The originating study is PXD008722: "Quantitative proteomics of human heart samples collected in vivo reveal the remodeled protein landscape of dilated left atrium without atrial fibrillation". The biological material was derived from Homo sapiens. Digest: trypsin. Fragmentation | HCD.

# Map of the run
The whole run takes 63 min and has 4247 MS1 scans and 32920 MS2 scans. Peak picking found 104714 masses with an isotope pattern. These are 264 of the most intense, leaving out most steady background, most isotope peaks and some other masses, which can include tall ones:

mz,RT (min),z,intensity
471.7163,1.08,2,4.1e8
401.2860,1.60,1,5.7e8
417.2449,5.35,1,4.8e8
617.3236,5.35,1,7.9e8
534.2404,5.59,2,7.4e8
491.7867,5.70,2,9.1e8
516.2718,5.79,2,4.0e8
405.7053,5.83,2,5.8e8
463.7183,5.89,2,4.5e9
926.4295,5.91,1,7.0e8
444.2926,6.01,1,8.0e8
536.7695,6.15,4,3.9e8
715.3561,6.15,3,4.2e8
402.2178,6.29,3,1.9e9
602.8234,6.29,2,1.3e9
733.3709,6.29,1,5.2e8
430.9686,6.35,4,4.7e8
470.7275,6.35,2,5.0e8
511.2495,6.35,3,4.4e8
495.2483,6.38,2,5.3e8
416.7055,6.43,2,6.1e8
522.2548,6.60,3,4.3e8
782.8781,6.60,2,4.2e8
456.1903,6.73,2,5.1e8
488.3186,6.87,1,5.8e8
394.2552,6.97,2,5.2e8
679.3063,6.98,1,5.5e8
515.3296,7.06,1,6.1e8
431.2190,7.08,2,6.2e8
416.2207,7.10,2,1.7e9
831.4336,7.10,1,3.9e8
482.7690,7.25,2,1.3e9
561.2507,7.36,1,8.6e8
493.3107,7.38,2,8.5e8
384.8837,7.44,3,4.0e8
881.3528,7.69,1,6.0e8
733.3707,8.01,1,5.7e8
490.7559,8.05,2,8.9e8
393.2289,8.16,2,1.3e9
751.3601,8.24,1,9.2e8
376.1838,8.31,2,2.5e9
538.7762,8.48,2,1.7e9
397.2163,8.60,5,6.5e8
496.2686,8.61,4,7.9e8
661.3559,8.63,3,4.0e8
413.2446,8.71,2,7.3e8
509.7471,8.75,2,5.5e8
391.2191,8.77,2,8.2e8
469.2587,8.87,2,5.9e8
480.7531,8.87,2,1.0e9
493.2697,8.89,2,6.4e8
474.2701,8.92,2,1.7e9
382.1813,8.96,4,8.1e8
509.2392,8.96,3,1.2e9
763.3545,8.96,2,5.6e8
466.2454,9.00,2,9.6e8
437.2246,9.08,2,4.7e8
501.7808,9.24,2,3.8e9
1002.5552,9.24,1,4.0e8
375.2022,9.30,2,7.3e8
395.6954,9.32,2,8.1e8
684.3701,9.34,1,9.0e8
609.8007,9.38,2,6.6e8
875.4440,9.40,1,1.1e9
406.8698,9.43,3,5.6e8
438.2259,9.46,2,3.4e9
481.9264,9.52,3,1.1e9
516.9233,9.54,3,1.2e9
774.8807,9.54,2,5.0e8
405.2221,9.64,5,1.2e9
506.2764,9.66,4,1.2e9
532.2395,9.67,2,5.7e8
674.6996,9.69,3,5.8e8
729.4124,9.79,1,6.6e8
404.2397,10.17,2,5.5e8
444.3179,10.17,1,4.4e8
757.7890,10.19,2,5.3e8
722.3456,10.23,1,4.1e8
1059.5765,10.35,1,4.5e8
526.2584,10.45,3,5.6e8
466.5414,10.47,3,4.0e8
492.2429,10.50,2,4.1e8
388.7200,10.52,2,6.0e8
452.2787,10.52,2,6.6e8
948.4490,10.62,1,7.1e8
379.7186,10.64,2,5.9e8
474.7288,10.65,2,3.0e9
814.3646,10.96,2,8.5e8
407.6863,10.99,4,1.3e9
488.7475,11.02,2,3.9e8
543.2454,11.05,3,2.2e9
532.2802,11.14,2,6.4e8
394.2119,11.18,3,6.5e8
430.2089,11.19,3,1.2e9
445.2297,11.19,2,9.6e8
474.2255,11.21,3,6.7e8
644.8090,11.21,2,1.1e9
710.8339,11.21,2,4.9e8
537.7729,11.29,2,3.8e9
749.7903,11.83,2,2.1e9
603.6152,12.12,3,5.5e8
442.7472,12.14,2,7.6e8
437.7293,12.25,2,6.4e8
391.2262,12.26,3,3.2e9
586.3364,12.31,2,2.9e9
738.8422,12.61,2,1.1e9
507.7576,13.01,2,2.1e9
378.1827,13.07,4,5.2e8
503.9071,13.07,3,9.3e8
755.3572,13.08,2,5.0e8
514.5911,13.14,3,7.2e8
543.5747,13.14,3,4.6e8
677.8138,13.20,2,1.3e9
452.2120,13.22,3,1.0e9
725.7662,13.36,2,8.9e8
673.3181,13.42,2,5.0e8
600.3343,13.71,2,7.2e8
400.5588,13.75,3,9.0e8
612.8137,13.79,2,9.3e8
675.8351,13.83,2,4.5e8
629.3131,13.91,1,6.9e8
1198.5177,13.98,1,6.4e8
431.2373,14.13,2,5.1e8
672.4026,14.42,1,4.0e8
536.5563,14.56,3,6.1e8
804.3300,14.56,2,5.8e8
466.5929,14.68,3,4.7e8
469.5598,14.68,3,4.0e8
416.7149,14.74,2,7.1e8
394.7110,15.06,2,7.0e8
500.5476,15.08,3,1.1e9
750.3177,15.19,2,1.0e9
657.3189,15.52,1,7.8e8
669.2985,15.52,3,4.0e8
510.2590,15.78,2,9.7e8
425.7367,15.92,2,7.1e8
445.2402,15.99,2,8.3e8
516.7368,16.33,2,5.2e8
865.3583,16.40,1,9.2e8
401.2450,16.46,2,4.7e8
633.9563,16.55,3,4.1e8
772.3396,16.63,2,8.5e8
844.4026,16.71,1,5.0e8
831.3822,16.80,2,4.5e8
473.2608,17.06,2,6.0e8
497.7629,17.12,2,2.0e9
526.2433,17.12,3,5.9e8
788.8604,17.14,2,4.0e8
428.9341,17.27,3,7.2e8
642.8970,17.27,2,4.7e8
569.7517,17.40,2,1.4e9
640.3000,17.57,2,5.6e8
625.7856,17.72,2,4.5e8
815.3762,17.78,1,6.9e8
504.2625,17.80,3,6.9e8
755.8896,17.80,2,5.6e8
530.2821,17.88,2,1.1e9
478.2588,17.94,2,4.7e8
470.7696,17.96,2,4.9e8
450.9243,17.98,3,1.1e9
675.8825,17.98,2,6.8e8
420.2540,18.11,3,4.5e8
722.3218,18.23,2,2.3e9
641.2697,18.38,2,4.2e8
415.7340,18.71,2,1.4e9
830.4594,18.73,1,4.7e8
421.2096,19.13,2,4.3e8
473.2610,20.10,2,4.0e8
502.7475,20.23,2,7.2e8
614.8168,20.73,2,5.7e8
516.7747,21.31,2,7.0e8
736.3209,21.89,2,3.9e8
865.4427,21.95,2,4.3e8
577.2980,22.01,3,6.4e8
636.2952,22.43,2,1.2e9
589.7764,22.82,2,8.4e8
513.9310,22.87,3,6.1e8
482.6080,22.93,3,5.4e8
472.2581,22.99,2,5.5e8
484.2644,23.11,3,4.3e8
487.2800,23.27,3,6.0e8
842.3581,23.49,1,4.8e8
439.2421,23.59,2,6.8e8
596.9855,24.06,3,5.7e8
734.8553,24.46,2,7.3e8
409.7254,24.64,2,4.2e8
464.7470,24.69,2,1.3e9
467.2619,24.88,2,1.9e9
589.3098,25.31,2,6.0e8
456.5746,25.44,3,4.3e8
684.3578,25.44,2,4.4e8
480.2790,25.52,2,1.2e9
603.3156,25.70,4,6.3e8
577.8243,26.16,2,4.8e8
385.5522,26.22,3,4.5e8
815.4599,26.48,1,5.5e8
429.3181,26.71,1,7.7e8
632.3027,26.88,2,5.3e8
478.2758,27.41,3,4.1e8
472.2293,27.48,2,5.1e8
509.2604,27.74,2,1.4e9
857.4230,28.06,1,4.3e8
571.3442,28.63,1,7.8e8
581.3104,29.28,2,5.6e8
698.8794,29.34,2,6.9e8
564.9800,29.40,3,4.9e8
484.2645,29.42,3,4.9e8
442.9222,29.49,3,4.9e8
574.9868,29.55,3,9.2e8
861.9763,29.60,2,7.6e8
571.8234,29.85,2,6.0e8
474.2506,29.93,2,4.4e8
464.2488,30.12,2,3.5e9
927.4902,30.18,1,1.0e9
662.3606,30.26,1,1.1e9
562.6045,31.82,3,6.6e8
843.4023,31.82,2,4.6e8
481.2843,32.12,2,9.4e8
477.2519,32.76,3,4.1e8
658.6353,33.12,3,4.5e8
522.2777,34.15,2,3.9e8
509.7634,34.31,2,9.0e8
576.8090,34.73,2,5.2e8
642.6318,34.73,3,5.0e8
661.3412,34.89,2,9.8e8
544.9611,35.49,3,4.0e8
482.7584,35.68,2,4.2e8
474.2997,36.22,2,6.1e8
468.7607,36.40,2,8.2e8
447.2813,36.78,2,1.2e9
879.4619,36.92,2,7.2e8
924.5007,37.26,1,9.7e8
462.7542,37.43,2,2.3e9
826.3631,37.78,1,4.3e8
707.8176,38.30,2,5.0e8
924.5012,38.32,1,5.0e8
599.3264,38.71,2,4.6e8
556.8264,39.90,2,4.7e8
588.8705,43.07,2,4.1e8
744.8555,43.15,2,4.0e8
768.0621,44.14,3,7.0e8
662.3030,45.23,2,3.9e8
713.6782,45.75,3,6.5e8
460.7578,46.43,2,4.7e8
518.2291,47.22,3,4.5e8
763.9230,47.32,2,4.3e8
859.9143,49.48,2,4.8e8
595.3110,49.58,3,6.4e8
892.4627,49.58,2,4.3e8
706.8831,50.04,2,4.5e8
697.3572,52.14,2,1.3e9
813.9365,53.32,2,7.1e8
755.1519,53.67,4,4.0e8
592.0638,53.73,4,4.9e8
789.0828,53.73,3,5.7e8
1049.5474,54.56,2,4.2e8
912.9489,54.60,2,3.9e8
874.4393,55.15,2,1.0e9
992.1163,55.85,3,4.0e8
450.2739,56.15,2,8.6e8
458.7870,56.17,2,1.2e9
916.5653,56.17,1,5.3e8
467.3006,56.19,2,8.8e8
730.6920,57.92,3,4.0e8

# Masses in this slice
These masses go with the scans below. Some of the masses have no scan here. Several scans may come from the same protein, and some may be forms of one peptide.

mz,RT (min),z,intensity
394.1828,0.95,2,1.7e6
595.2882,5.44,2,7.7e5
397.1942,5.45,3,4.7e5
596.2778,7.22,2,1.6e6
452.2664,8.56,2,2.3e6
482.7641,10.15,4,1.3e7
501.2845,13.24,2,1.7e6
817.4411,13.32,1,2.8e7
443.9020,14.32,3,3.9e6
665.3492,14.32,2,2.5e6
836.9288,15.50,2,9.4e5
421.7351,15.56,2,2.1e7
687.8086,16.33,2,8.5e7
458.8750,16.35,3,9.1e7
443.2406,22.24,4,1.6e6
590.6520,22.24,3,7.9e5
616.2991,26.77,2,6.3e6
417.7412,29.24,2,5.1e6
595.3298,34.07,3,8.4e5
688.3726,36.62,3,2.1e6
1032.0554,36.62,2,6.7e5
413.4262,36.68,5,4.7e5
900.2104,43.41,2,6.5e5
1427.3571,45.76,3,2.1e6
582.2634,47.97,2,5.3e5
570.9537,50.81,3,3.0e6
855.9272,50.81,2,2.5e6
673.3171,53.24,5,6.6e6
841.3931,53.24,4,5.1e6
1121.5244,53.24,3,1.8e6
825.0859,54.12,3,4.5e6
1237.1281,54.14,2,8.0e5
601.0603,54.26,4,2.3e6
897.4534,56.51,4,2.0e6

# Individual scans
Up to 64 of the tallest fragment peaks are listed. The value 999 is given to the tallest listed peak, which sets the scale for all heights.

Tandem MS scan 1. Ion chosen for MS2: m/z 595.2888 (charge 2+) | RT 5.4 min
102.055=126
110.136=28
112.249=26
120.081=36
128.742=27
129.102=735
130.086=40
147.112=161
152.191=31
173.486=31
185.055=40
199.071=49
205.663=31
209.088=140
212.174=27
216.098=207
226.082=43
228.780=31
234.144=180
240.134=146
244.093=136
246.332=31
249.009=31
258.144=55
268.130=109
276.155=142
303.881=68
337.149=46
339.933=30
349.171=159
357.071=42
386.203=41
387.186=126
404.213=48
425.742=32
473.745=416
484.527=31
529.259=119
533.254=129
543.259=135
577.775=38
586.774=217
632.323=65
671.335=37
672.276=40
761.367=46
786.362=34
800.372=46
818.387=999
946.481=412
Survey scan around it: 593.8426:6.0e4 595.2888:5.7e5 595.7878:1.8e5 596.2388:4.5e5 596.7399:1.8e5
Assigned peaks:
ion	m/z
y7+	818.39
y1-H2O+	129.10
y8++	473.75
y8+	946.48
p-NH3++	586.77
a2+	216.10
y1+	147.11
y2+	276.16
b2+	244.09
y4+	533.25
imm(E)	102.06
y3-NH3+	387.19
y9-H2O++	529.26
y5+	632.32
y2-H2O+	258.14
y3+	404.21
y7-H2O+	800.37
y6+	761.37
b2-H2O+	226.08
y3-H2O+	386.20
y1-NH3+	130.09
b7+	786.36
Likeliest peptide: NEKGEVEQEK, probability 99%
Protein: Plasma membrane calcium-transporting ATPase 4 (ATP2B4, P23634)

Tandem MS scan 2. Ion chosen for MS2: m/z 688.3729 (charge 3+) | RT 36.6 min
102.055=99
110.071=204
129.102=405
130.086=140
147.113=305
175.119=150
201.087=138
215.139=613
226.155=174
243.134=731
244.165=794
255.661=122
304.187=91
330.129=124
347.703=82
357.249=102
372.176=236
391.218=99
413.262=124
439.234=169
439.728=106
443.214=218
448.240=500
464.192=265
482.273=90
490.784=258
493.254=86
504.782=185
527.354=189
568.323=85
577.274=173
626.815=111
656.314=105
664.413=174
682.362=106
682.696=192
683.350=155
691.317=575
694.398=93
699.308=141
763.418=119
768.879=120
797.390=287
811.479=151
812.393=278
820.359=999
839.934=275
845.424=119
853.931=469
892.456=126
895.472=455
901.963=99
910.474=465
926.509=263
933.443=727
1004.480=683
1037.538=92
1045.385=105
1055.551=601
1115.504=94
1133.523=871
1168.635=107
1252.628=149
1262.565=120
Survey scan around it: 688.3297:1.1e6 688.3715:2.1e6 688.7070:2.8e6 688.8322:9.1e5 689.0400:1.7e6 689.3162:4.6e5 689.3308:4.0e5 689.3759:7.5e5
Assigned peaks:
ion	m/z
y2+	244.17
int. IE	243.13
int. IE-CO	215.14
y9+	1055.55
b9++	448.24
b16++	853.93
b17++	910.47
b9+	895.47
y1-H2O+	129.10
y1+	147.11
b15++	797.39
y8+	926.51
imm(H)	110.07
p-NH3+++	682.70
y5+	527.35
b10++	504.78
y6+	664.41
y2-H2O+	226.16
b9-H2O++	439.23
y7+	811.48
b12+	1252.63
y1-NH3+	130.09
b4+	413.26
b5++	255.66
b14++	768.88
b16-NH3++	845.42
b8-H2O+	763.42
b12++	626.82
y10+	1168.64
p-H2O+++	682.36
b9-NH3++	439.73
y3+	357.25
imm(E)	102.06
b17-NH3++	901.96
b8++	391.22
b7+	694.40
y9-H2O+	1037.54
b6++	304.19
b7++	347.70
Likeliest peptide: KRGAPPSSNIEDFHGLLPK, probability 99%
Protein: Matrin-3 (MATR3, P43243)

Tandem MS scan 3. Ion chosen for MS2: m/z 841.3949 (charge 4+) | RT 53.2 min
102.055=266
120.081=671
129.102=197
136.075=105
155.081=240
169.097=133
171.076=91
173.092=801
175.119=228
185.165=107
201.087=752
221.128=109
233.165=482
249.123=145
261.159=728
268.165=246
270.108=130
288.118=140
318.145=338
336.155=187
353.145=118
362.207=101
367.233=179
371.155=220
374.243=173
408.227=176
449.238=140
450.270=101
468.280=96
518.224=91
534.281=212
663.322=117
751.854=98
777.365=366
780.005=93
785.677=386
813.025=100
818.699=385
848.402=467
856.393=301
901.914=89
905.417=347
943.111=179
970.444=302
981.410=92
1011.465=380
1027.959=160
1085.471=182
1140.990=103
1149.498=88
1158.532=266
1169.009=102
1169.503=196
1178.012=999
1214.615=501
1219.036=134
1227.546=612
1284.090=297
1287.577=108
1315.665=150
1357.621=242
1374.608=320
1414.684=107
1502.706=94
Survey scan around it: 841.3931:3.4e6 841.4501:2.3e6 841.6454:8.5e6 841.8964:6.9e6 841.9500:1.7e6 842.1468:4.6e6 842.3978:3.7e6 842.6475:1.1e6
Assigned peaks:
ion	m/z
y19++	1178.01
a2+	173.09
b2+	201.09
int. FL	261.16
imm(F)	120.08
y20++	1227.55
int. FL-CO	233.17
y7+	848.40
y19+++	785.68
y20+++	818.70
y8+	1011.47
y6+	777.37
y22+++	905.42
int. STF-H2O	318.15
y11+	1374.61
y15++	970.44
y21+++	856.39
y21++	1284.09
imm(E)	102.06
y9+	1158.53
y22++	1357.62
y1+	175.12
b4-H2O+	371.16
y4+	534.28
y19-NH3++	1169.50
int. STF	336.16
y17++	1085.47
y23+++	943.11
int. FLF	408.23
int. LFL	374.24
y16++	1027.96
int. TF	249.12
int. STFL	449.24
b3+	288.12
y20-NH3++	1219.04
b3-H2O+	270.11
y5+	663.32
int. TF-CO	221.13
y10+	1287.58
imm(Y)	136.08
y18-NH3++	1140.99
y19-H2O++	1169.01
int. TFL	362.21
y12++	751.85
y12+	1502.71
b5-H2O+	518.22
y14++	901.91
y18++	1149.50
Likeliest peptide: AESTFLFLVGQDDHNWKSEFYANEAC(+57.02)KR, probability 99%
Protein: Acyl-coenzyme A thioesterase 2, mitochondrial (ACOT2, P49753) (or a close relative)

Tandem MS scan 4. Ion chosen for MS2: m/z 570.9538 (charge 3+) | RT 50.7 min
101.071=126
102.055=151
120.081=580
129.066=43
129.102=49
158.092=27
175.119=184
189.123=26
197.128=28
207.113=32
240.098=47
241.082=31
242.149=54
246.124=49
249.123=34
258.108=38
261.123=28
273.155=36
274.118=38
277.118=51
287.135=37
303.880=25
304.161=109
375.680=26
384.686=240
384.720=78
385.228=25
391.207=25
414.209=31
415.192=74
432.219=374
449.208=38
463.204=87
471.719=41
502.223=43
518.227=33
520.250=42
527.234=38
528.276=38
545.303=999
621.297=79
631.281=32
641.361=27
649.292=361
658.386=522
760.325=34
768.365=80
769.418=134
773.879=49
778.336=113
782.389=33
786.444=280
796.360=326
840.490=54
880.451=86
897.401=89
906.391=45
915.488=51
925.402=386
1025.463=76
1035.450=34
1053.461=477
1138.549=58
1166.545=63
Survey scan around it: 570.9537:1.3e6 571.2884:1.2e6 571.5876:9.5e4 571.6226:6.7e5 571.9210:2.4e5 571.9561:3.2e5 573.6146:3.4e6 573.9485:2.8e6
Assigned peaks:
ion	m/z
y4+	545.30
imm(F)	120.08
y5+	658.39
b8+	1053.46
b7+	925.40
y3+	432.22
b5+	649.29
b6+	796.36
y6+	786.44
y1+	175.12
imm(E)	102.06
y6-NH3+	769.42
imm(Q)	101.07
y2+	304.16
a7+	897.40
b7++	463.20
a6+	768.37
a5+	621.30
y6-H2O++	384.72
a8+	1025.46
y3-NH3+	415.19
b9+	1166.55
a9+	1138.55
int. QI	242.15
y7+	915.49
int. EF	277.12
y12-NH3++	773.88
int. EQ-H2O	240.10
int. SREE	502.22
b4+	520.25
b8++	527.23
int. EQ	258.11
y4-NH3+	528.28
y2-NH3+	287.14
y4++	273.16
int. EF-CO	249.12
b8-H2O+	1035.45
b8-H2O++	518.23
y12++	782.39
b5-H2O+	631.28
a2+	207.11
y3-H2O+	414.21
y1-NH3+	158.09
y5-NH3+	641.36
b3+	391.21
Likeliest peptide: FSREEFEQILQER, probability 99%
Protein: Rab-interacting lysosomal protein (RILP, Q96NA2)

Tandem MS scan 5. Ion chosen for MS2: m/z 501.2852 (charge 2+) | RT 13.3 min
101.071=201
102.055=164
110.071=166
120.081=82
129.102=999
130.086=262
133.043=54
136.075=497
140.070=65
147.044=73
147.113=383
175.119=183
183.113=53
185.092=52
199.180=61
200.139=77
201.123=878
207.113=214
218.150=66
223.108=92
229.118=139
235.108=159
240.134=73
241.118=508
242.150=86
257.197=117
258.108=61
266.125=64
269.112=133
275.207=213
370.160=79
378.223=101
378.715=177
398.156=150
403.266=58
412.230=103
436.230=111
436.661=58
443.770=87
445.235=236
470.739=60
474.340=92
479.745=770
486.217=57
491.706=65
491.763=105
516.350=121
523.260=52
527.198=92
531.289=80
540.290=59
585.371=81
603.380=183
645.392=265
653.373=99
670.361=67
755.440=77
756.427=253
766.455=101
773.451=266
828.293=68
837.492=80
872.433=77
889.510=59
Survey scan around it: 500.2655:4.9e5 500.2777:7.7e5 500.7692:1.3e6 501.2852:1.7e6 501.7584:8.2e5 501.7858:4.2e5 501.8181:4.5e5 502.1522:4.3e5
Assigned peaks:
ion	m/z
y1-H2O+	129.10
a2+	201.12
y1+	147.11
y6+	773.45
y5+	645.39
y1-NH3+	130.09
y6-NH3+	756.43
y2+	275.21
imm(Q)	101.07
y6-NH3++	378.72
imm(E)	102.06
b2+	229.12
y4+	516.35
y2-H2O+	257.20
y6-H2O++	378.22
y7++	443.77
y6-H2O+	755.44
y3+	403.27
b4+	486.22
Likeliest peptide: DLQELQKK, probability 99%
Protein: Lipid droplet assembly factor 1 (LDAF1, Q96B96)

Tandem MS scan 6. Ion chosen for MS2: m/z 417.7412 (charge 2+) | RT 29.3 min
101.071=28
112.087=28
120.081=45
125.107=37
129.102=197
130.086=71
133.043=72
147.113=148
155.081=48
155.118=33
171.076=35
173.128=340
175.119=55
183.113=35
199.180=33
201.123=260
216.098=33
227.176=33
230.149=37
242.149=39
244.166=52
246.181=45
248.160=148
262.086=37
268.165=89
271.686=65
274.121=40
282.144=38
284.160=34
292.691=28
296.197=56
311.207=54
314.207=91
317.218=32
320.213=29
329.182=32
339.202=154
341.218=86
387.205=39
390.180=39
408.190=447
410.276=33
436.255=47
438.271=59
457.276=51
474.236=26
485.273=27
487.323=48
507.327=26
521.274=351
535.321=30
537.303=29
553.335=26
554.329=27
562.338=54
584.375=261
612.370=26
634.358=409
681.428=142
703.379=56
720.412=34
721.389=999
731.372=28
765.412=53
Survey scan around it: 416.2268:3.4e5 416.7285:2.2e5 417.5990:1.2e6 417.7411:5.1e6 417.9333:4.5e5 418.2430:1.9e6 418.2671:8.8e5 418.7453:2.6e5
Assigned peaks:
ion	m/z
y6+	721.39
y3+	408.19
y5+	634.36
y4+	521.27
a2+	173.13
b2+	201.12
y1-H2O+	129.10
y1+	147.11
y2+	248.16
b3+	314.21
imm(C(cam))	133.04
y1-NH3+	130.09
b3-H2O+	296.20
y6-H2O+	703.38
int. LC(+57.02)	274.12
int. LLC(+57.02)	387.21
y3-H2O+	390.18
int. C(+57.02)T	262.09
y2-H2O+	230.15
b2-H2O+	183.11
int. LL-CO	199.18
int. LL	227.18
int. SLLC(+57.02)	474.24
Likeliest peptide: ISLLC(+57.02)TK, probability 99%
Protein: Atrial natriuretic peptide-converting enzyme (CORIN, Q9Y5Q5)
Probably co-isolated: LKQSLPPGLAVK (3+), giving y2+ 246.18, y3+ 317.22, b4+ 457.28, y5+ 487.32, y6+ 584.38, y7+ 681.43

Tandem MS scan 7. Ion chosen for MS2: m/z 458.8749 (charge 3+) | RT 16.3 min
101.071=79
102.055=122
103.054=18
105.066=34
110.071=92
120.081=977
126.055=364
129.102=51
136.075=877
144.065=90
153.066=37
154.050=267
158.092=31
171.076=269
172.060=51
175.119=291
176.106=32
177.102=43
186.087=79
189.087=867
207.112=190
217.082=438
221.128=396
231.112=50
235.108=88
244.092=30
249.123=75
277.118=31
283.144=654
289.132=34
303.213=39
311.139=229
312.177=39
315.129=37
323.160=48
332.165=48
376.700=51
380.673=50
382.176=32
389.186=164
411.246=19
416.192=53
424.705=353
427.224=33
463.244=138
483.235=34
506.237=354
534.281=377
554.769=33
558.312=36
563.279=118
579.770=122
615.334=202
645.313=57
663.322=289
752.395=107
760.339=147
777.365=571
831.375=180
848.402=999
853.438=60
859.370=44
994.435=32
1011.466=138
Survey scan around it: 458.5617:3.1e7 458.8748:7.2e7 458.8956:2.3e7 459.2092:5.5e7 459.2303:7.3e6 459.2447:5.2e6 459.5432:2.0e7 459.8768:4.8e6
Against scan 3, the neutral mass is about 1987.95 Da lighter. Shared peaks include that scan's y1+, y4+, y5+, y6+, y7+ and y8+.
Assigned peaks:
ion	m/z
y7+	848.40
imm(F)	120.08
imm(Y)	136.08
a2+	189.09
int. FY-CO	283.14
y6+	777.37
b2+	217.08
y4+	534.28
y8++	506.24
y7++	424.71
y1+	175.12
y5+	663.32
int. FY	311.14
int. YA-CO	207.11
y7-NH3+	831.38
y6++	389.19
y6-NH3+	760.34
y3+	463.24
y8+	1011.47
imm(E)	102.06
y9++	579.77
int. YA	235.11
int. AN	186.09
y5-H2O+	645.31
y7-NH3++	416.19
y6-NH3++	380.67
y5-H2O++	323.16
y5++	332.17
y2+	303.21
int. ANE	315.13
int. C(+57.02)K	289.13
int. FYA	382.18
y8-NH3+	994.44
y1-NH3+	158.09
int. EF	277.12
int. NE	244.09
Likeliest peptide: SEFYANEAC(+57.02)KR, probability 99%
Protein: Acyl-coenzyme A thioesterase 2, mitochondrial (ACOT2, P49753) (or a close relative)
Probably co-isolated: TFSGQTHGFVHR (3+), giving b2+ 249.12, y2+ 312.18, y3+ 411.25, y4+ 558.31, y5+ 615.33, y6+ 752.40, y7+ 853.44

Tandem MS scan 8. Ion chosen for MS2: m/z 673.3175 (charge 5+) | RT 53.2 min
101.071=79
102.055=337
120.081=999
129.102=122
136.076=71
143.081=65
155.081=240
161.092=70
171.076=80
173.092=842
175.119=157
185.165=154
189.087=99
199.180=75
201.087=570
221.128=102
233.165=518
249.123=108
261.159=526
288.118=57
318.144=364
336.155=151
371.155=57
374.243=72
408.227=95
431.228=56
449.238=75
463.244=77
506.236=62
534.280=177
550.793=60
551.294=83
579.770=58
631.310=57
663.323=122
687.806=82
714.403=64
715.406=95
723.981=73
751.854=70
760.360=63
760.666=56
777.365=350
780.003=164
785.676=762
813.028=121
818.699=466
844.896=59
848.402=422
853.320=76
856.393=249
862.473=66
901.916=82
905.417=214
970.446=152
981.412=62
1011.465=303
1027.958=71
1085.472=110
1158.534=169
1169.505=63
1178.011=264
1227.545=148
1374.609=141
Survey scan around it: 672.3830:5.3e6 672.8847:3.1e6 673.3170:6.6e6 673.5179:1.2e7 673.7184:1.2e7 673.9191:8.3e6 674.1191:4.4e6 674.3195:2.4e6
Same neutral mass as scan 3, at another charge and at about the same time. Recurring here: that scan's y16++, y17++, y19++, y19+++, y20++, y20+++, y21+++ and y22+++.
Assigned peaks:
ion	m/z
imm(F)	120.08
a2+	173.09
y19+++	785.68
b2+	201.09
int. FL	261.16
int. FL-CO	233.17
y20+++	818.70
y7+	848.40
int. STF-H2O	318.14
y6+	777.37
imm(E)	102.06
y8+	1011.47
y19++	1178.01
y21+++	856.39
y22+++	905.42
y4+	534.28
y9+	1158.53
y1+	175.12
y15++	970.45
int. STF	336.16
y20++	1227.55
y11+	1374.61
y5+	663.32
y17++	1085.47
int. TF	249.12
int. TF-CO	221.13
int. ST	189.09
int. FLF	408.23
y14++	901.92
y11++	687.81
int. ST-H2O	171.08
imm(Q)	101.07
y3+	463.24
int. STFL	449.24
y17+++	723.98
int. LFL	374.24
imm(Y)	136.08
y16++	1027.96
y12++	751.85
int. ST-CO	161.09
y19-NH3++	1169.51
y8++	506.24
y13++	844.90
y9++	579.77
b4-H2O+	371.16
b3+	288.12
b6-H2O+	631.31
Likeliest peptide: AESTFLFLVGQDDHNWKSEFYANEAC(+57.02)KR, probability 99%
Protein: Acyl-coenzyme A thioesterase 2, mitochondrial (ACOT2, P49753) (or a close relative)

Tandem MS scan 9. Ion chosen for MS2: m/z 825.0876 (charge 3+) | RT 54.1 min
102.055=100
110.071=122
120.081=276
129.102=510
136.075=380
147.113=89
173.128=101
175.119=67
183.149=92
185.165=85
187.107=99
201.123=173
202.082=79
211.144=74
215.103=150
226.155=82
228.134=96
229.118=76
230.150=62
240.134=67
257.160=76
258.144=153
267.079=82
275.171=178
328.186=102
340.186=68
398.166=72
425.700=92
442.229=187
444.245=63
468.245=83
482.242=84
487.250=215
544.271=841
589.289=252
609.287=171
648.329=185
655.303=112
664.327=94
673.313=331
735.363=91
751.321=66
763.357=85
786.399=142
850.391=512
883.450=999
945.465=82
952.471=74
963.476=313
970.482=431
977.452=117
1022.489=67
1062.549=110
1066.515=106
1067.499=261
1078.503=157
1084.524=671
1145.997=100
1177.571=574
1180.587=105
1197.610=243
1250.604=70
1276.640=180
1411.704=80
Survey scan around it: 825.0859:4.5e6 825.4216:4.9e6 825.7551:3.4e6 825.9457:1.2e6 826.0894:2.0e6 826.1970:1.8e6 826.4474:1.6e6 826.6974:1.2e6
Assigned peaks:
ion	m/z
y8+	883.45
y5+	544.27
y10+	1084.52
b11+	1177.57
b8+	850.39
y1-H2O+	129.10
y9+	970.48
imm(Y)	136.08
y6+	673.31
b9+	963.48
y10-NH3+	1067.50
b11++	589.29
y11+	1197.61
y4+	487.25
y8++	442.23
b12+	1276.64
y2+	275.17
b2+	201.12
int. PLEGPD	609.29
y2-NH3+	258.14
int. VD	215.10
y7+	786.40
y6-H2O+	655.30
b10+	1062.55
y10-H2O+	1066.52
y11-NH3+	1180.59
int. DIV	328.19
a2+	173.13
imm(E)	102.06
int. VD-CO	187.11
int. LN	228.13
b6+	664.33
b8++	425.70
int. PL-CO	183.15
b7+	735.36
y1+	147.11
b9++	482.24
b9-H2O+	945.47
y13+	1411.70
int. NS	202.08
int. DI	229.12
y2-H2O+	257.16
int. PL	211.14
y9-H2O+	952.47
int. GPDQ	398.17
int. PLE	340.19
b4+	444.25
int. TK	230.15
Likeliest peptide: VTKDGYADIVDVLNSPLEGPDQK, probability 99%
Protein: Acyl-coenzyme A thioesterase 2, mitochondrial (ACOT2, P49753) (or a close relative)

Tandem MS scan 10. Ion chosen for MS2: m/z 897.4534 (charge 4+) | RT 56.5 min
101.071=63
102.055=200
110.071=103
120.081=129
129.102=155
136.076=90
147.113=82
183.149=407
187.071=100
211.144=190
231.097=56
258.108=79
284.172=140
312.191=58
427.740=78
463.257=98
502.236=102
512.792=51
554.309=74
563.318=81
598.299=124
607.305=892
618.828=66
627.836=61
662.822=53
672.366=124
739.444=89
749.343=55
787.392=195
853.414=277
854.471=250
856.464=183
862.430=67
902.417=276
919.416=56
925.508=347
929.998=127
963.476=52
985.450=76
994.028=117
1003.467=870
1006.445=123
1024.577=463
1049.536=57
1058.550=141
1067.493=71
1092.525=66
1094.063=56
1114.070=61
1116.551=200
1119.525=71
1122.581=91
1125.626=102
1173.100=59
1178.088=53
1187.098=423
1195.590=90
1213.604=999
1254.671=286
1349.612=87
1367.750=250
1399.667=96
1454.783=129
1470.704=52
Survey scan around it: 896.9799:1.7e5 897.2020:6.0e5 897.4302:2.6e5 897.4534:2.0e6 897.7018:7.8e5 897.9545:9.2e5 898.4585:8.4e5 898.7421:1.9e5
Assigned peaks:
ion	m/z
y11+	1213.60
y11++	607.31
y9+	1003.47
b9+	1024.58
b21++	1187.10
int. PI-CO	183.15
b8+	925.51
b11+	1254.67
y8+	902.42
b12+	1367.75
b7+	854.47
imm(E)	102.06
y10+	1116.55
y7+	787.39
int. PI	211.14
b15++	856.46
y1-H2O+	129.10
b18++	1058.55
y2+	284.17
b13+	1454.78
imm(F)	120.08
b16++	930.00
y6+	672.37
y11-H2O++	598.30
b17++	994.03
imm(H)	110.07
b10+	1125.63
y9++	502.24
int. DA	187.07
b8++	463.26
y13+	1399.67
b20++	1122.58
y11-H2O+	1195.59
b6+	739.44
y1+	147.11
b10++	563.32
int. QE	258.11
b7++	427.74
y9-H2O+	985.45
b10-H2O++	554.31
b11-H2O++	618.83
imm(Q)	101.07
b11++	627.84
b20-NH3++	1114.07
int. PIT	312.19
b18-H2O++	1049.54
b19++	1094.06
int. TE	231.10
b21-H2O++	1178.09
y12-H2O++	662.82
y14+	1470.70
b9++	512.79
Likeliest peptide: IIRDLQDAVTELSKEFQEAGEPITDDSTSLHK selected as M+1, probability 99%
Protein: FYVE and coiled-coil domain-containing protein 1 (FYCO1, Q9BQS8)

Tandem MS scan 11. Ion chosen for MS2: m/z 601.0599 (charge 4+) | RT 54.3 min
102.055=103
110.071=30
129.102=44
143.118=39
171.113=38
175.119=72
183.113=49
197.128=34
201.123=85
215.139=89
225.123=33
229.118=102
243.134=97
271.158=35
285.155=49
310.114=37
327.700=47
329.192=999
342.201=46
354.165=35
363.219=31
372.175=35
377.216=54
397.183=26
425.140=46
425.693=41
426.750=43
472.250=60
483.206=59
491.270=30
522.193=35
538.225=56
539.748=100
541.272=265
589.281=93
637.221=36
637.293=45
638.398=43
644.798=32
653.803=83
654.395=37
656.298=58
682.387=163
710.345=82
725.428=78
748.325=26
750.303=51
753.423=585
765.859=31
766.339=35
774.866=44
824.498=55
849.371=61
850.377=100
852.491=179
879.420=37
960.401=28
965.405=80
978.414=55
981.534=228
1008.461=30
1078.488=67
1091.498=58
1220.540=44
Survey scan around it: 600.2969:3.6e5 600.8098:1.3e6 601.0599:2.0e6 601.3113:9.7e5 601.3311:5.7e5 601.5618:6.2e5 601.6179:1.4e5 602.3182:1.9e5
Assigned peaks:
ion	m/z
y3+	329.19
b7+	753.42
y5+	541.27
b9+	981.53
b8+	852.49
b6+	682.39
imm(E)	102.06
int. VE	229.12
y10++	539.75
y8+	850.38
int. EL	243.13
y11++	589.28
int. EL-CO	215.14
int. VE-CO	201.12
y12++	653.80
y13++	710.35
y9+	965.41
a7+	725.43
y1+	175.12
y10+	1078.49
b4+	472.25
y9++	483.21
y6+	656.30
a8+	824.50
b7++	377.22
b5++	285.16
int. DGHD	425.14
int. VEL	342.20
y14++	774.87
b8++	426.75
y8++	425.69
int. AV-CO	143.12
int. AV	171.11
int. DGH	310.11
a6+	654.40
int. ELE	372.18
int. ELE-H2O	354.17
int. EL-H2O	225.12
y12-H2O++	644.80
y14-H2O++	765.86
b9++	491.27
imm(H)	110.07
y7++	397.18
Likeliest peptide: DVRTPLAVELEVLDGHDPDPGR selected as M+1, probability 99%
Protein: Acyl-coenzyme A thioesterase 2, mitochondrial (ACOT2, P49753) (or a close relative)

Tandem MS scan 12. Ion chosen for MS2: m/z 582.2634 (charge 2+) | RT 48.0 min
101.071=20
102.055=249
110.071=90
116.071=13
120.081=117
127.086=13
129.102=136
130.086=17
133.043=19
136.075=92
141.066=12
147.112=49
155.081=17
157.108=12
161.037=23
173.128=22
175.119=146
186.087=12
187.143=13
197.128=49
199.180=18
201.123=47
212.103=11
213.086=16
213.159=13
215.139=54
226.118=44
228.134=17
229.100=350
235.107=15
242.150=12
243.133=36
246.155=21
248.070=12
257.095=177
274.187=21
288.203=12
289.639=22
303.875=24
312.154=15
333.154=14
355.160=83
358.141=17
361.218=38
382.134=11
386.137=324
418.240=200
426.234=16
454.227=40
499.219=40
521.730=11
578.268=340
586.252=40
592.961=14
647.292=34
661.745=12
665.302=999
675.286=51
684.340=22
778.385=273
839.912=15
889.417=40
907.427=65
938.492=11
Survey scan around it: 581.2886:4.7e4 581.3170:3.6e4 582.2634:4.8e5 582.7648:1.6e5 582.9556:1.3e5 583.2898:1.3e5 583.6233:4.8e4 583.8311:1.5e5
Assigned peaks:
ion	m/z
y6+	665.30
a2+	229.10
y5+	578.27
b3+	386.14
y7+	778.39
imm(E)	102.06
y4+	418.24
b2+	257.10
y1+	175.12
y8+	907.43
int. IE-CO	215.14
int. LS	201.12
b4+	499.22
b5+	586.25
y8-H2O+	889.42
y3+	361.22
int. IE	243.13
y6-H2O+	647.29
y5++	289.64
int. LS-CO	173.13
y2+	274.19
imm(C(cam))	133.04
a3+	358.14
y6++	333.15
int. SC(+57.02)	248.07
y1-H2O+	157.11
Likeliest peptide: C(+39.99)IELSC(+57.02)GSVR, probability 75% / another sequence or form, probability 25%
Protein: Sodium/potassium-transporting ATPase subunit alpha-2 (ATP1A2, P50993), if the peptide is right

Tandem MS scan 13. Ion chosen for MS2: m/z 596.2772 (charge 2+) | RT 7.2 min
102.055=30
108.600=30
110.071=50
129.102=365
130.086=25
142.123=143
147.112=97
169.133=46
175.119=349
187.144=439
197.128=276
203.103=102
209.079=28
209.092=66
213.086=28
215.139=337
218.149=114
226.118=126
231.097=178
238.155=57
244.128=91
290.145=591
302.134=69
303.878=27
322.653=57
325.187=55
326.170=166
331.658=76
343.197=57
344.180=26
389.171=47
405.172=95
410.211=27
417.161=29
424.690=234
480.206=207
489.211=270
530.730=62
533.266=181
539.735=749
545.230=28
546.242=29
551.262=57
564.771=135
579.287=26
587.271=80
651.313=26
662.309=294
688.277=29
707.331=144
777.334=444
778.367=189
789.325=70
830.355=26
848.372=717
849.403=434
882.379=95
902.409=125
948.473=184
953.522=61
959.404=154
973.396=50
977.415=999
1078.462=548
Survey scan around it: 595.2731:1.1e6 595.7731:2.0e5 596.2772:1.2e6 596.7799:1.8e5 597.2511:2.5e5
Assigned peaks:
ion	m/z
y8+	977.42
y9++	539.74
y7+	848.37
y2+	290.15
y9+	1078.46
y6+	777.33
a2+	187.14
y1+	175.12
b2+	215.14
y5+	662.31
b2-H2O+	197.13
y8++	489.21
y7++	424.69
y8-H2O++	480.21
y4+	533.27
int. TE	231.10
b3-H2O+	326.17
y8-H2O+	959.40
b8+	902.41
int. TE-CO	203.10
y3+	405.17
int. KN(+0.98)	244.13
p-H2O++	587.27
y5++	331.66
int. TEA	302.13
y9-H2O++	530.73
y5-H2O++	322.65
y6++	389.17
imm(E)	102.06
int. TEAD	417.16
int. TE-H2O	213.09
b3+	344.18
y7-H2O+	830.36
Likeliest peptide: ITEADEKN(+0.98)DR, probability 99%
Protein: Large ribosomal subunit protein mL46 (MRPL46, Q9H2W6)

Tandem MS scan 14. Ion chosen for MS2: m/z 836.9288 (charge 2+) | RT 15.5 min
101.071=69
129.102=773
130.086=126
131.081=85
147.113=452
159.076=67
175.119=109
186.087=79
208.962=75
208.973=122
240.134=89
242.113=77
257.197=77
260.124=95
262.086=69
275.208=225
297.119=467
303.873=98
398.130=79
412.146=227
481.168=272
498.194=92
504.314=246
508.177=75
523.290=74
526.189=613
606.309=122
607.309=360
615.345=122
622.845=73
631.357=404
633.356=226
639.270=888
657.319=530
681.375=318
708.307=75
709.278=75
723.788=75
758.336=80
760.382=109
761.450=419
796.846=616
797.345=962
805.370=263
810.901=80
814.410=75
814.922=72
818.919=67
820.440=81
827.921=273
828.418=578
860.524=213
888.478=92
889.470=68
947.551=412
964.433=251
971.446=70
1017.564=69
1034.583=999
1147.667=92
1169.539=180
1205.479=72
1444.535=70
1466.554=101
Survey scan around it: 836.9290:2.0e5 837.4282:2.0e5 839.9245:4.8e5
Assigned peaks:
ion	m/z
y9+	1034.58
b6+	639.27
y1-H2O+	129.10
b5+	526.19
p-NH3++	828.42
b3+	297.12
y1+	147.11
y6+	761.45
y8+	947.55
y11++	631.36
p-H2O++	827.92
y4+	504.31
b4+	412.15
y5+	633.36
y2+	275.21
y7+	860.52
b11+	1169.54
y1-NH3+	130.09
y5-H2O+	615.35
a5+	498.19
y10+	1147.67
int. GQ	186.09
y2-H2O+	257.20
b7-NH3+	709.28
b5-H2O+	508.18
y11-NH3++	622.85
imm(Q)	101.07
y9-NH3+	1017.56
Likeliest peptide: (-17.03)-QGQDNLSSVKETQKK, probability 99%
Protein: Endoplasmic reticulum resident protein 29 (ERP29, P30040)

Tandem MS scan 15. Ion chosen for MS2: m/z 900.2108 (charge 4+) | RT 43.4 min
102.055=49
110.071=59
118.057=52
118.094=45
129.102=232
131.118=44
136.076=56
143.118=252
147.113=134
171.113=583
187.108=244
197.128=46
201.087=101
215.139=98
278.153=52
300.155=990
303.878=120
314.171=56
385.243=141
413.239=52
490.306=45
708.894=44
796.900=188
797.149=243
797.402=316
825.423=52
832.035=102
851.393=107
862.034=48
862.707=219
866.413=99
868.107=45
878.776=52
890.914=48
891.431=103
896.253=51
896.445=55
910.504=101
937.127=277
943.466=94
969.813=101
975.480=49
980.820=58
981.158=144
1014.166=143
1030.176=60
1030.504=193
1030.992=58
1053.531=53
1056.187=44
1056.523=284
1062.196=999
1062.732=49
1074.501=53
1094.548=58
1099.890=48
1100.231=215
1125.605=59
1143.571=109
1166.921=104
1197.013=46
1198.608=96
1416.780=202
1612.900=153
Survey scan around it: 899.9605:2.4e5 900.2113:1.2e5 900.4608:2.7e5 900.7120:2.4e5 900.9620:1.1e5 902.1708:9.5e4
Assigned peaks:
ion	m/z
y27+++	1062.20
b3+	300.16
b2+	171.11
a2+	143.12
y1-H2O+	129.10
y28+++ iso1	1100.23
y25+++ iso1	981.16
a4+	385.24
y1+	147.11
y20++	1198.61
y10+	1125.61
imm(H)	110.07
y25+++	980.82
int. AEI	314.17
imm(Y)	136.08
y15++	896.45
b4+	413.24
y2+	278.15
imm(E)	102.06
y28+++	1099.89
y4+	490.31
Likeliest peptide: VAEIPFNSTNKYQLSIHEREDSPQSHVLVMK selected as M+1, probability 85% / another sequence or form, probability 15%
Protein: Sodium/potassium-transporting ATPase subunit alpha-2 (ATP1A2, P50993)

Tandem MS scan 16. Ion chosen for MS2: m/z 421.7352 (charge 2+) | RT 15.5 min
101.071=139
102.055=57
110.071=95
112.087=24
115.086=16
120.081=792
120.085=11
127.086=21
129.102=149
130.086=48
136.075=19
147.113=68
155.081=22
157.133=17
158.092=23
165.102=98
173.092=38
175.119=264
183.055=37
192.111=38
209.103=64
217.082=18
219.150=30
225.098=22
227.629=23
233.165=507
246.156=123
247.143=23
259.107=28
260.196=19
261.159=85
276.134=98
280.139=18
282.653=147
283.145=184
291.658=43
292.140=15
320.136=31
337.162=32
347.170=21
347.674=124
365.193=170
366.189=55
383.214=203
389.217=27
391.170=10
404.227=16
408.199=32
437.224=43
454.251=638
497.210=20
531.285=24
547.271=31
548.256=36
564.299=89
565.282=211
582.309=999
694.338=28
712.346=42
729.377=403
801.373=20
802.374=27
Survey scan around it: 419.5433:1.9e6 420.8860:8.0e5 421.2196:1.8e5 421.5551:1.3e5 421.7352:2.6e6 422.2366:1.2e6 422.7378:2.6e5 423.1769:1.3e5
Assigned peaks:
ion	m/z
y5+	582.31
imm(F)	120.08
y4+	454.25
a2+	233.17
y6+	729.38
y1+	175.12
y5-NH3+	565.28
y3+	383.21
y5-NH3++	283.15
y6++	365.19
imm(Q)	101.07
y2+	246.16
int. FQ	276.13
imm(H)	110.07
b2+	261.16
int. AH	209.10
y3-NH3+	366.19
y5++	291.66
y4-NH3+	437.22
y6-NH3+	712.35
int. QAH	337.16
int. QAHA	408.20
b3+	389.22
imm(R-NH3)	112.09
y4++	227.63
y1-NH3+	158.09
int. FQA	347.17
int. AHA	280.14
Likeliest peptide: LFQAHAR, probability 99%
Protein: Acyl-coenzyme A thioesterase 2, mitochondrial (ACOT2, P49753) (or a close relative)

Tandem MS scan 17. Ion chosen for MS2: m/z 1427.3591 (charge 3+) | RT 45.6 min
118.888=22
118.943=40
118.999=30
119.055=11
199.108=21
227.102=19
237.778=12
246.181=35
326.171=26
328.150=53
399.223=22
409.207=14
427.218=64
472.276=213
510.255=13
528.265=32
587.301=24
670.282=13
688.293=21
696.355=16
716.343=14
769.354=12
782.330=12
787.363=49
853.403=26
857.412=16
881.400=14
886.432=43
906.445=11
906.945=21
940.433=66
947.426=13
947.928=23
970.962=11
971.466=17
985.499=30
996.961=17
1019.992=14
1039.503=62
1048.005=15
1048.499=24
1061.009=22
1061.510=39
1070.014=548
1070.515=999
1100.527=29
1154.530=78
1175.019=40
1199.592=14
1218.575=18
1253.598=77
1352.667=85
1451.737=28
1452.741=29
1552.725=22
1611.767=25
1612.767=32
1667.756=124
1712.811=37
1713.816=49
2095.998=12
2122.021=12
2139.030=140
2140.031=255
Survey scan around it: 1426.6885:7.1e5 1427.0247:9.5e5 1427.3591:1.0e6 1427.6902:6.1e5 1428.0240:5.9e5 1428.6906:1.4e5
Assigned peaks:
ion	m/z
b15+	1667.76
b4+	427.22
b3+	328.15
b7+	787.36
b8+	886.43
b5+	528.27
b9+	985.50
b10+	1100.53
b17++ iso1	947.93
b14+	1552.73
a4+	399.22
b6+	688.29
b2+	199.11
b18++	996.96
b4-H2O+	409.21
b11+	1199.59
b6-H2O+	670.28
b17++	947.43
b5-H2O+	510.26
b7-H2O+	769.35
Likeliest peptide: TPEVTC(+57.02)VVVDVSHEDPEVQFNWYVDGVEVHNAKTKPR, probability 90%
Protein: Immunoglobulin heavy constant gamma 2 (IGHG2, P01859)

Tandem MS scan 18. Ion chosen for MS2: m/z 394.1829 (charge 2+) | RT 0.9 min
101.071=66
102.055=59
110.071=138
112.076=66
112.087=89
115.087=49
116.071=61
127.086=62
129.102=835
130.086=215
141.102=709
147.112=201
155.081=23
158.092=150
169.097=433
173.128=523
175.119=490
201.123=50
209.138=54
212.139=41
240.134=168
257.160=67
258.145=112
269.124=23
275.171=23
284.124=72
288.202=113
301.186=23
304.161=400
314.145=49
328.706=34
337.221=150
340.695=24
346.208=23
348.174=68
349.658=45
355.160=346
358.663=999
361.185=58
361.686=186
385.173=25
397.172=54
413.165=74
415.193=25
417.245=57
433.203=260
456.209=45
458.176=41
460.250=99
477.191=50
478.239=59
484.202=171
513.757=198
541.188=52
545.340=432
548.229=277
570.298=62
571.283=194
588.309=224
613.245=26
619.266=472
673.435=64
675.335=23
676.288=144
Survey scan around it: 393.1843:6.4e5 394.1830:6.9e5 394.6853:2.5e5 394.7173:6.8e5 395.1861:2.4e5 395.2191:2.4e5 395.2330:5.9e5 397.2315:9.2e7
Assigned peaks:
ion	m/z
y1+	175.12
y2+	304.16
b4+	355.16
y3+	433.20
b5+	484.20
y1-NH3+	158.09
imm(R-NH3)	112.09
b3+	284.12
a1+	102.06
a5+	456.21
b6+	613.25
p-H2O++	385.17
y3-H2O+	415.19
Likeliest peptide: EPGAEER, probability 50% / APGQ(+0.98)EER, probability 10% / another sequence or form, probability 40%

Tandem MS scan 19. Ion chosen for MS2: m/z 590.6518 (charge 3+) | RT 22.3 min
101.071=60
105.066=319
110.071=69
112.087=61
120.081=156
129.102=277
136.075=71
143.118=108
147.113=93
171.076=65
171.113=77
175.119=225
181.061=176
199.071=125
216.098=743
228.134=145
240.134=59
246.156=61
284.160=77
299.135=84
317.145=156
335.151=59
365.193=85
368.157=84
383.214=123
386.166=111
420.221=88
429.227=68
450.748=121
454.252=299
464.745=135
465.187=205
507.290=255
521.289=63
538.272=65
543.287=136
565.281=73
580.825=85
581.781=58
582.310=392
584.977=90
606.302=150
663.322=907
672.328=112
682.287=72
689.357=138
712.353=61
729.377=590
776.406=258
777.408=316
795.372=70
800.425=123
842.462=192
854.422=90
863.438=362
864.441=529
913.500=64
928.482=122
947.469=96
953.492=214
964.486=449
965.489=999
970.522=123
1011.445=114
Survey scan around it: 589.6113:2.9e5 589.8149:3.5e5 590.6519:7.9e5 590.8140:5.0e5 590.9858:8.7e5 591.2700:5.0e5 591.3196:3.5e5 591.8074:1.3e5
Compared with scan 16, the neutral mass is about 927.48 Da heavier. The peaks in common include scan 16's y1+, y2+, y3+, y4+, y5+, y6+ and y6++.
Assigned peaks:
ion	m/z
y6+	729.38
y5+	582.31
y4+	454.25
y1+	175.12
y9-NH3+	953.49
y7+	842.46
imm(F)	120.08
b5+	543.29
b9++	464.75
b7+	800.43
y9+	970.52
y3+	383.21
b9+	928.48
b6+	672.33
p-NH3+++	584.98
b8-H2O++	420.22
y6++	365.19
y5-NH3+	565.28
imm(H)	110.07
b8++	429.23
y8+	913.50
b10++	521.29
y2+	246.16
y6-NH3+	712.35
imm(R-NH3)	112.09
imm(Q)	101.07
Likeliest peptide: ASLRDEKGALFQAHAR, probability 99%
Protein: Acyl-coenzyme A thioesterase 2, mitochondrial (ACOT2, P49753) (or a close relative)

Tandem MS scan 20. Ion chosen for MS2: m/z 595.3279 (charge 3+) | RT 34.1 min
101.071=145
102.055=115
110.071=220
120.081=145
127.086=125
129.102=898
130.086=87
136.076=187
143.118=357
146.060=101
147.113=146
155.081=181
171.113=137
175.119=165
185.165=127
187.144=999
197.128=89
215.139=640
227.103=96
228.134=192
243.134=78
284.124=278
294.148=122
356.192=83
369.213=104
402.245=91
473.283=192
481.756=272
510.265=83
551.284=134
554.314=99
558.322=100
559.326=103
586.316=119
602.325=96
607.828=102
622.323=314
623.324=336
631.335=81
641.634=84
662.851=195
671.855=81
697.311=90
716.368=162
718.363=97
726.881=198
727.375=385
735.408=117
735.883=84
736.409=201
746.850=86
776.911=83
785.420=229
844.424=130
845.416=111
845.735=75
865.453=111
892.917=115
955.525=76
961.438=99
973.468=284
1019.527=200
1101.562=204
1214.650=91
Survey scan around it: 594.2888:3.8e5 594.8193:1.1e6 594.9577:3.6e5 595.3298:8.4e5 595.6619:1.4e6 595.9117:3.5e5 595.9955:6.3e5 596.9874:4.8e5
Assigned peaks:
ion	m/z
a2+	187.14
b2+	215.14
y12-NH3++	727.38
y8+	973.47
y13++	785.42
y9+	1101.56
y12-H2O++	726.88
y11-H2O++	662.85
y4+	473.28
int. VQ	228.13
y1+	175.12
y6+	716.37
imm(Q)	101.07
y9++	551.28
y7+	844.42
imm(E)	102.06
y10++	607.83
y5+	602.33
y3+	402.25
y10+	1214.65
b2-H2O+	197.13
y12++	735.88
int. VQQ	356.19
y13-NH3++	776.91
y11++	671.86
Likeliest peptide: TLVQQLKEQNEALNR, probability 99%
Protein: FYVE and coiled-coil domain-containing protein 1 (FYCO1, Q9BQS8)

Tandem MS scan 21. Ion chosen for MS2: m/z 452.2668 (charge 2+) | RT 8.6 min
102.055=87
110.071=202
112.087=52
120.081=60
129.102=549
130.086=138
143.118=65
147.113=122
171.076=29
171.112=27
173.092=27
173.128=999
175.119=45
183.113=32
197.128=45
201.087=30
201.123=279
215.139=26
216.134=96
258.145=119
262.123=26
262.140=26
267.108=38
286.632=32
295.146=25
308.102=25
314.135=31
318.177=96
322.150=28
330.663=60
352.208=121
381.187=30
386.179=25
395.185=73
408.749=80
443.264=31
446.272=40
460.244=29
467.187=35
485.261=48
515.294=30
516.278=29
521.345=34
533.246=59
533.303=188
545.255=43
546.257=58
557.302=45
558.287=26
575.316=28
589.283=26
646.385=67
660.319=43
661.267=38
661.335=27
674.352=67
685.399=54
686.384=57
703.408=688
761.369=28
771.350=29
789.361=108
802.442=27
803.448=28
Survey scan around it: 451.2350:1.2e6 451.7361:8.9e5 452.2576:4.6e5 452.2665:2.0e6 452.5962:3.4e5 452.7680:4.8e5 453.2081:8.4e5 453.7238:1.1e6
Assigned peaks:
ion	m/z
a2+	173.13
y7+	703.41
y1-H2O+	129.10
b2+	201.12
y5+	533.30
y1-NH3+	130.09
y1+	147.11
y7++	352.21
b3+	258.15
y3+	318.18
int. SK	216.13
y8++	408.75
y6+	646.39
int. LG-CO	143.12
y7-NH3+	686.38
y7-H2O+	685.40
y4+	446.27
b2-H2O+	183.11
p-H2O++	443.26
y5-H2O+	515.29
y5-NH3+	516.28
int. LG	171.11
Likeliest peptide: SLGLSKGNK, probability 99%
Protein: Eukaryotic translation elongation factor 1 epsilon-1 (EEF1E1, O43324)

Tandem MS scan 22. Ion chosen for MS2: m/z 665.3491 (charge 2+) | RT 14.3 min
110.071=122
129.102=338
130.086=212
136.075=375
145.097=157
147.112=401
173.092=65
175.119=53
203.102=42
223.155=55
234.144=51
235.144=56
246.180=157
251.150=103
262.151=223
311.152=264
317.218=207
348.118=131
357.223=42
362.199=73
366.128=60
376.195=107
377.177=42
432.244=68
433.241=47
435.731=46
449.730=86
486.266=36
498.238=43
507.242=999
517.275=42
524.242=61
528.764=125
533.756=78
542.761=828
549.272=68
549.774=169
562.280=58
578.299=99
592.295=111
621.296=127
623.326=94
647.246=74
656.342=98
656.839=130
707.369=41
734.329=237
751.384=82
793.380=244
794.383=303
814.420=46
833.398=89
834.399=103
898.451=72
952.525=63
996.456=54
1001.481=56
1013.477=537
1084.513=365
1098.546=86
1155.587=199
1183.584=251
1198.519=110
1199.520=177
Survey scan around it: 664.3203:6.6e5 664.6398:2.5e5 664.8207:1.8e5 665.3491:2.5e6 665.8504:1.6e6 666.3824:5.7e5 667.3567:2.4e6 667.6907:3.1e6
Assigned peaks:
ion	m/z
b9++	507.24
b10++	542.76
b9+	1013.48
y1+	147.11
b10+	1084.51
y1-H2O+	129.10
b11+	1183.58
y1-NH3+	130.09
y3+	317.22
a11+	1155.59
y2+	246.18
p-NH3++	656.84
imm(H)	110.07
b11++	592.30
b7++	376.20
p-H2O++	656.34
b5+	623.33
b8++	449.73
b7+	751.38
b10-H2O++	533.76
b8+	898.45
y4+	432.24
y5-NH3+	562.28
b9-NH3+	996.46
b9-H2O++	498.24
b3+	357.22
y7+	707.37
b4+	486.27
Likeliest peptide: LSREHGAFDAVK, probability 99%
Protein: C-1-tetrahydrofolate synthase, cytoplasmic (MTHFD1, P11586)

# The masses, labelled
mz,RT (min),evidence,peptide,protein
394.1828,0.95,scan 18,EPGAEER (only a guess),-
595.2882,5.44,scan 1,NEKGEVEQEK,ATP2B4
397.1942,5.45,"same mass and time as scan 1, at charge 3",NEKGEVEQEK,ATP2B4
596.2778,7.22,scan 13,ITEADEKN(+0.98)DR,MRPL46
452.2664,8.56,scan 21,SLGLSKGNK,EEF1E1
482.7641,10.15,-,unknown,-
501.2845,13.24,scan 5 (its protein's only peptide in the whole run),DLQELQKK,LDAF1 (rests on one peptide)
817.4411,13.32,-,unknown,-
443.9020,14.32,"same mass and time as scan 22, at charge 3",LSREHGAFDAVK,MTHFD1
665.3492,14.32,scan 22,LSREHGAFDAVK,MTHFD1
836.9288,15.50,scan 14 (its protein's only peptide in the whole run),(-17.03)-QGQDNLSSVKETQKK,ERP29 (rests on one peptide)
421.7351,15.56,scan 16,LFQAHAR,ACOT2 (or a close relative)
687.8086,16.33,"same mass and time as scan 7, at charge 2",SEFYANEAC(+57.02)KR,ACOT2 (or a close relative)
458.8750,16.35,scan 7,SEFYANEAC(+57.02)KR,ACOT2 (or a close relative)
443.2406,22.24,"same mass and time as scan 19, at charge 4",ASLRDEKGALFQAHAR,ACOT2 (or a close relative)
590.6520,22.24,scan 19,ASLRDEKGALFQAHAR,ACOT2 (or a close relative)
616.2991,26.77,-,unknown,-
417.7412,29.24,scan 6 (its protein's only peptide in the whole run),ISLLC(+57.02)TK,CORIN (rests on one peptide)
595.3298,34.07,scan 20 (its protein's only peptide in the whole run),TLVQQLKEQNEALNR,FYCO1 (rests on one peptide)
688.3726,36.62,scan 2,KRGAPPSSNIEDFHGLLPK,MATR3
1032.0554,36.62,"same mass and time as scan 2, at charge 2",KRGAPPSSNIEDFHGLLPK,MATR3
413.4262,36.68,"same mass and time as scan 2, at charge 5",KRGAPPSSNIEDFHGLLPK,MATR3
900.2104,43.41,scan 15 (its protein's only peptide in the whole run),VAEIPFNSTNKYQLSIHEREDSPQSHVLVMK selected as M+1,ATP1A2 (rests on one peptide)
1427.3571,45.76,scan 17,TPEVTC(+57.02)VVVDVSHEDPEVQFNWYVDGVEVHNAKTKPR,IGHG2
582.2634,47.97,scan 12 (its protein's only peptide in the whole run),C(+39.99)IELSC(+57.02)GSVR (uncertain),"ATP1A2, if the peptide is right (rests on one peptide)"
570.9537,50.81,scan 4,FSREEFEQILQER,RILP
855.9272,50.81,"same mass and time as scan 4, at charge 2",FSREEFEQILQER,RILP
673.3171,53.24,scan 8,AESTFLFLVGQDDHNWKSEFYANEAC(+57.02)KR,ACOT2 (or a close relative)
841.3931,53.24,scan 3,AESTFLFLVGQDDHNWKSEFYANEAC(+57.02)KR,ACOT2 (or a close relative)
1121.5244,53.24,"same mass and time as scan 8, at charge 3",AESTFLFLVGQDDHNWKSEFYANEAC(+57.02)KR,ACOT2 (or a close relative)
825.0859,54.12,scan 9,VTKDGYADIVDVLNSPLEGPDQK,ACOT2 (or a close relative)
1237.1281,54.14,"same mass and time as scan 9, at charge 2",VTKDGYADIVDVLNSPLEGPDQK,ACOT2 (or a close relative)
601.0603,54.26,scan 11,DVRTPLAVELEVLDGHDPDPGR selected as M+1,ACOT2 (or a close relative)
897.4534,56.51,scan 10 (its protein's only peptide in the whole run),IIRDLQDAVTELSKEFQEAGEPITDDSTSLHK selected as M+1,FYCO1 (rests on one peptide)

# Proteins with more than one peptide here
- Scans 3, 7, 8, 9, 11, 16 and 19: 6 peptides of Acyl-coenzyme A thioesterase 2, mitochondrial (ACOT2, P49753). These scans cover residues 98-113, 159-180, 346-368 and 376-403 of its 483 residues. Each could also come from a close relative.
- Scans 10 and 20: 2 peptides of FYVE and coiled-coil domain-containing protein 1 (FYCO1, Q9BQS8). These scans cover residues 13-44 and 825-839 of its 1478 residues.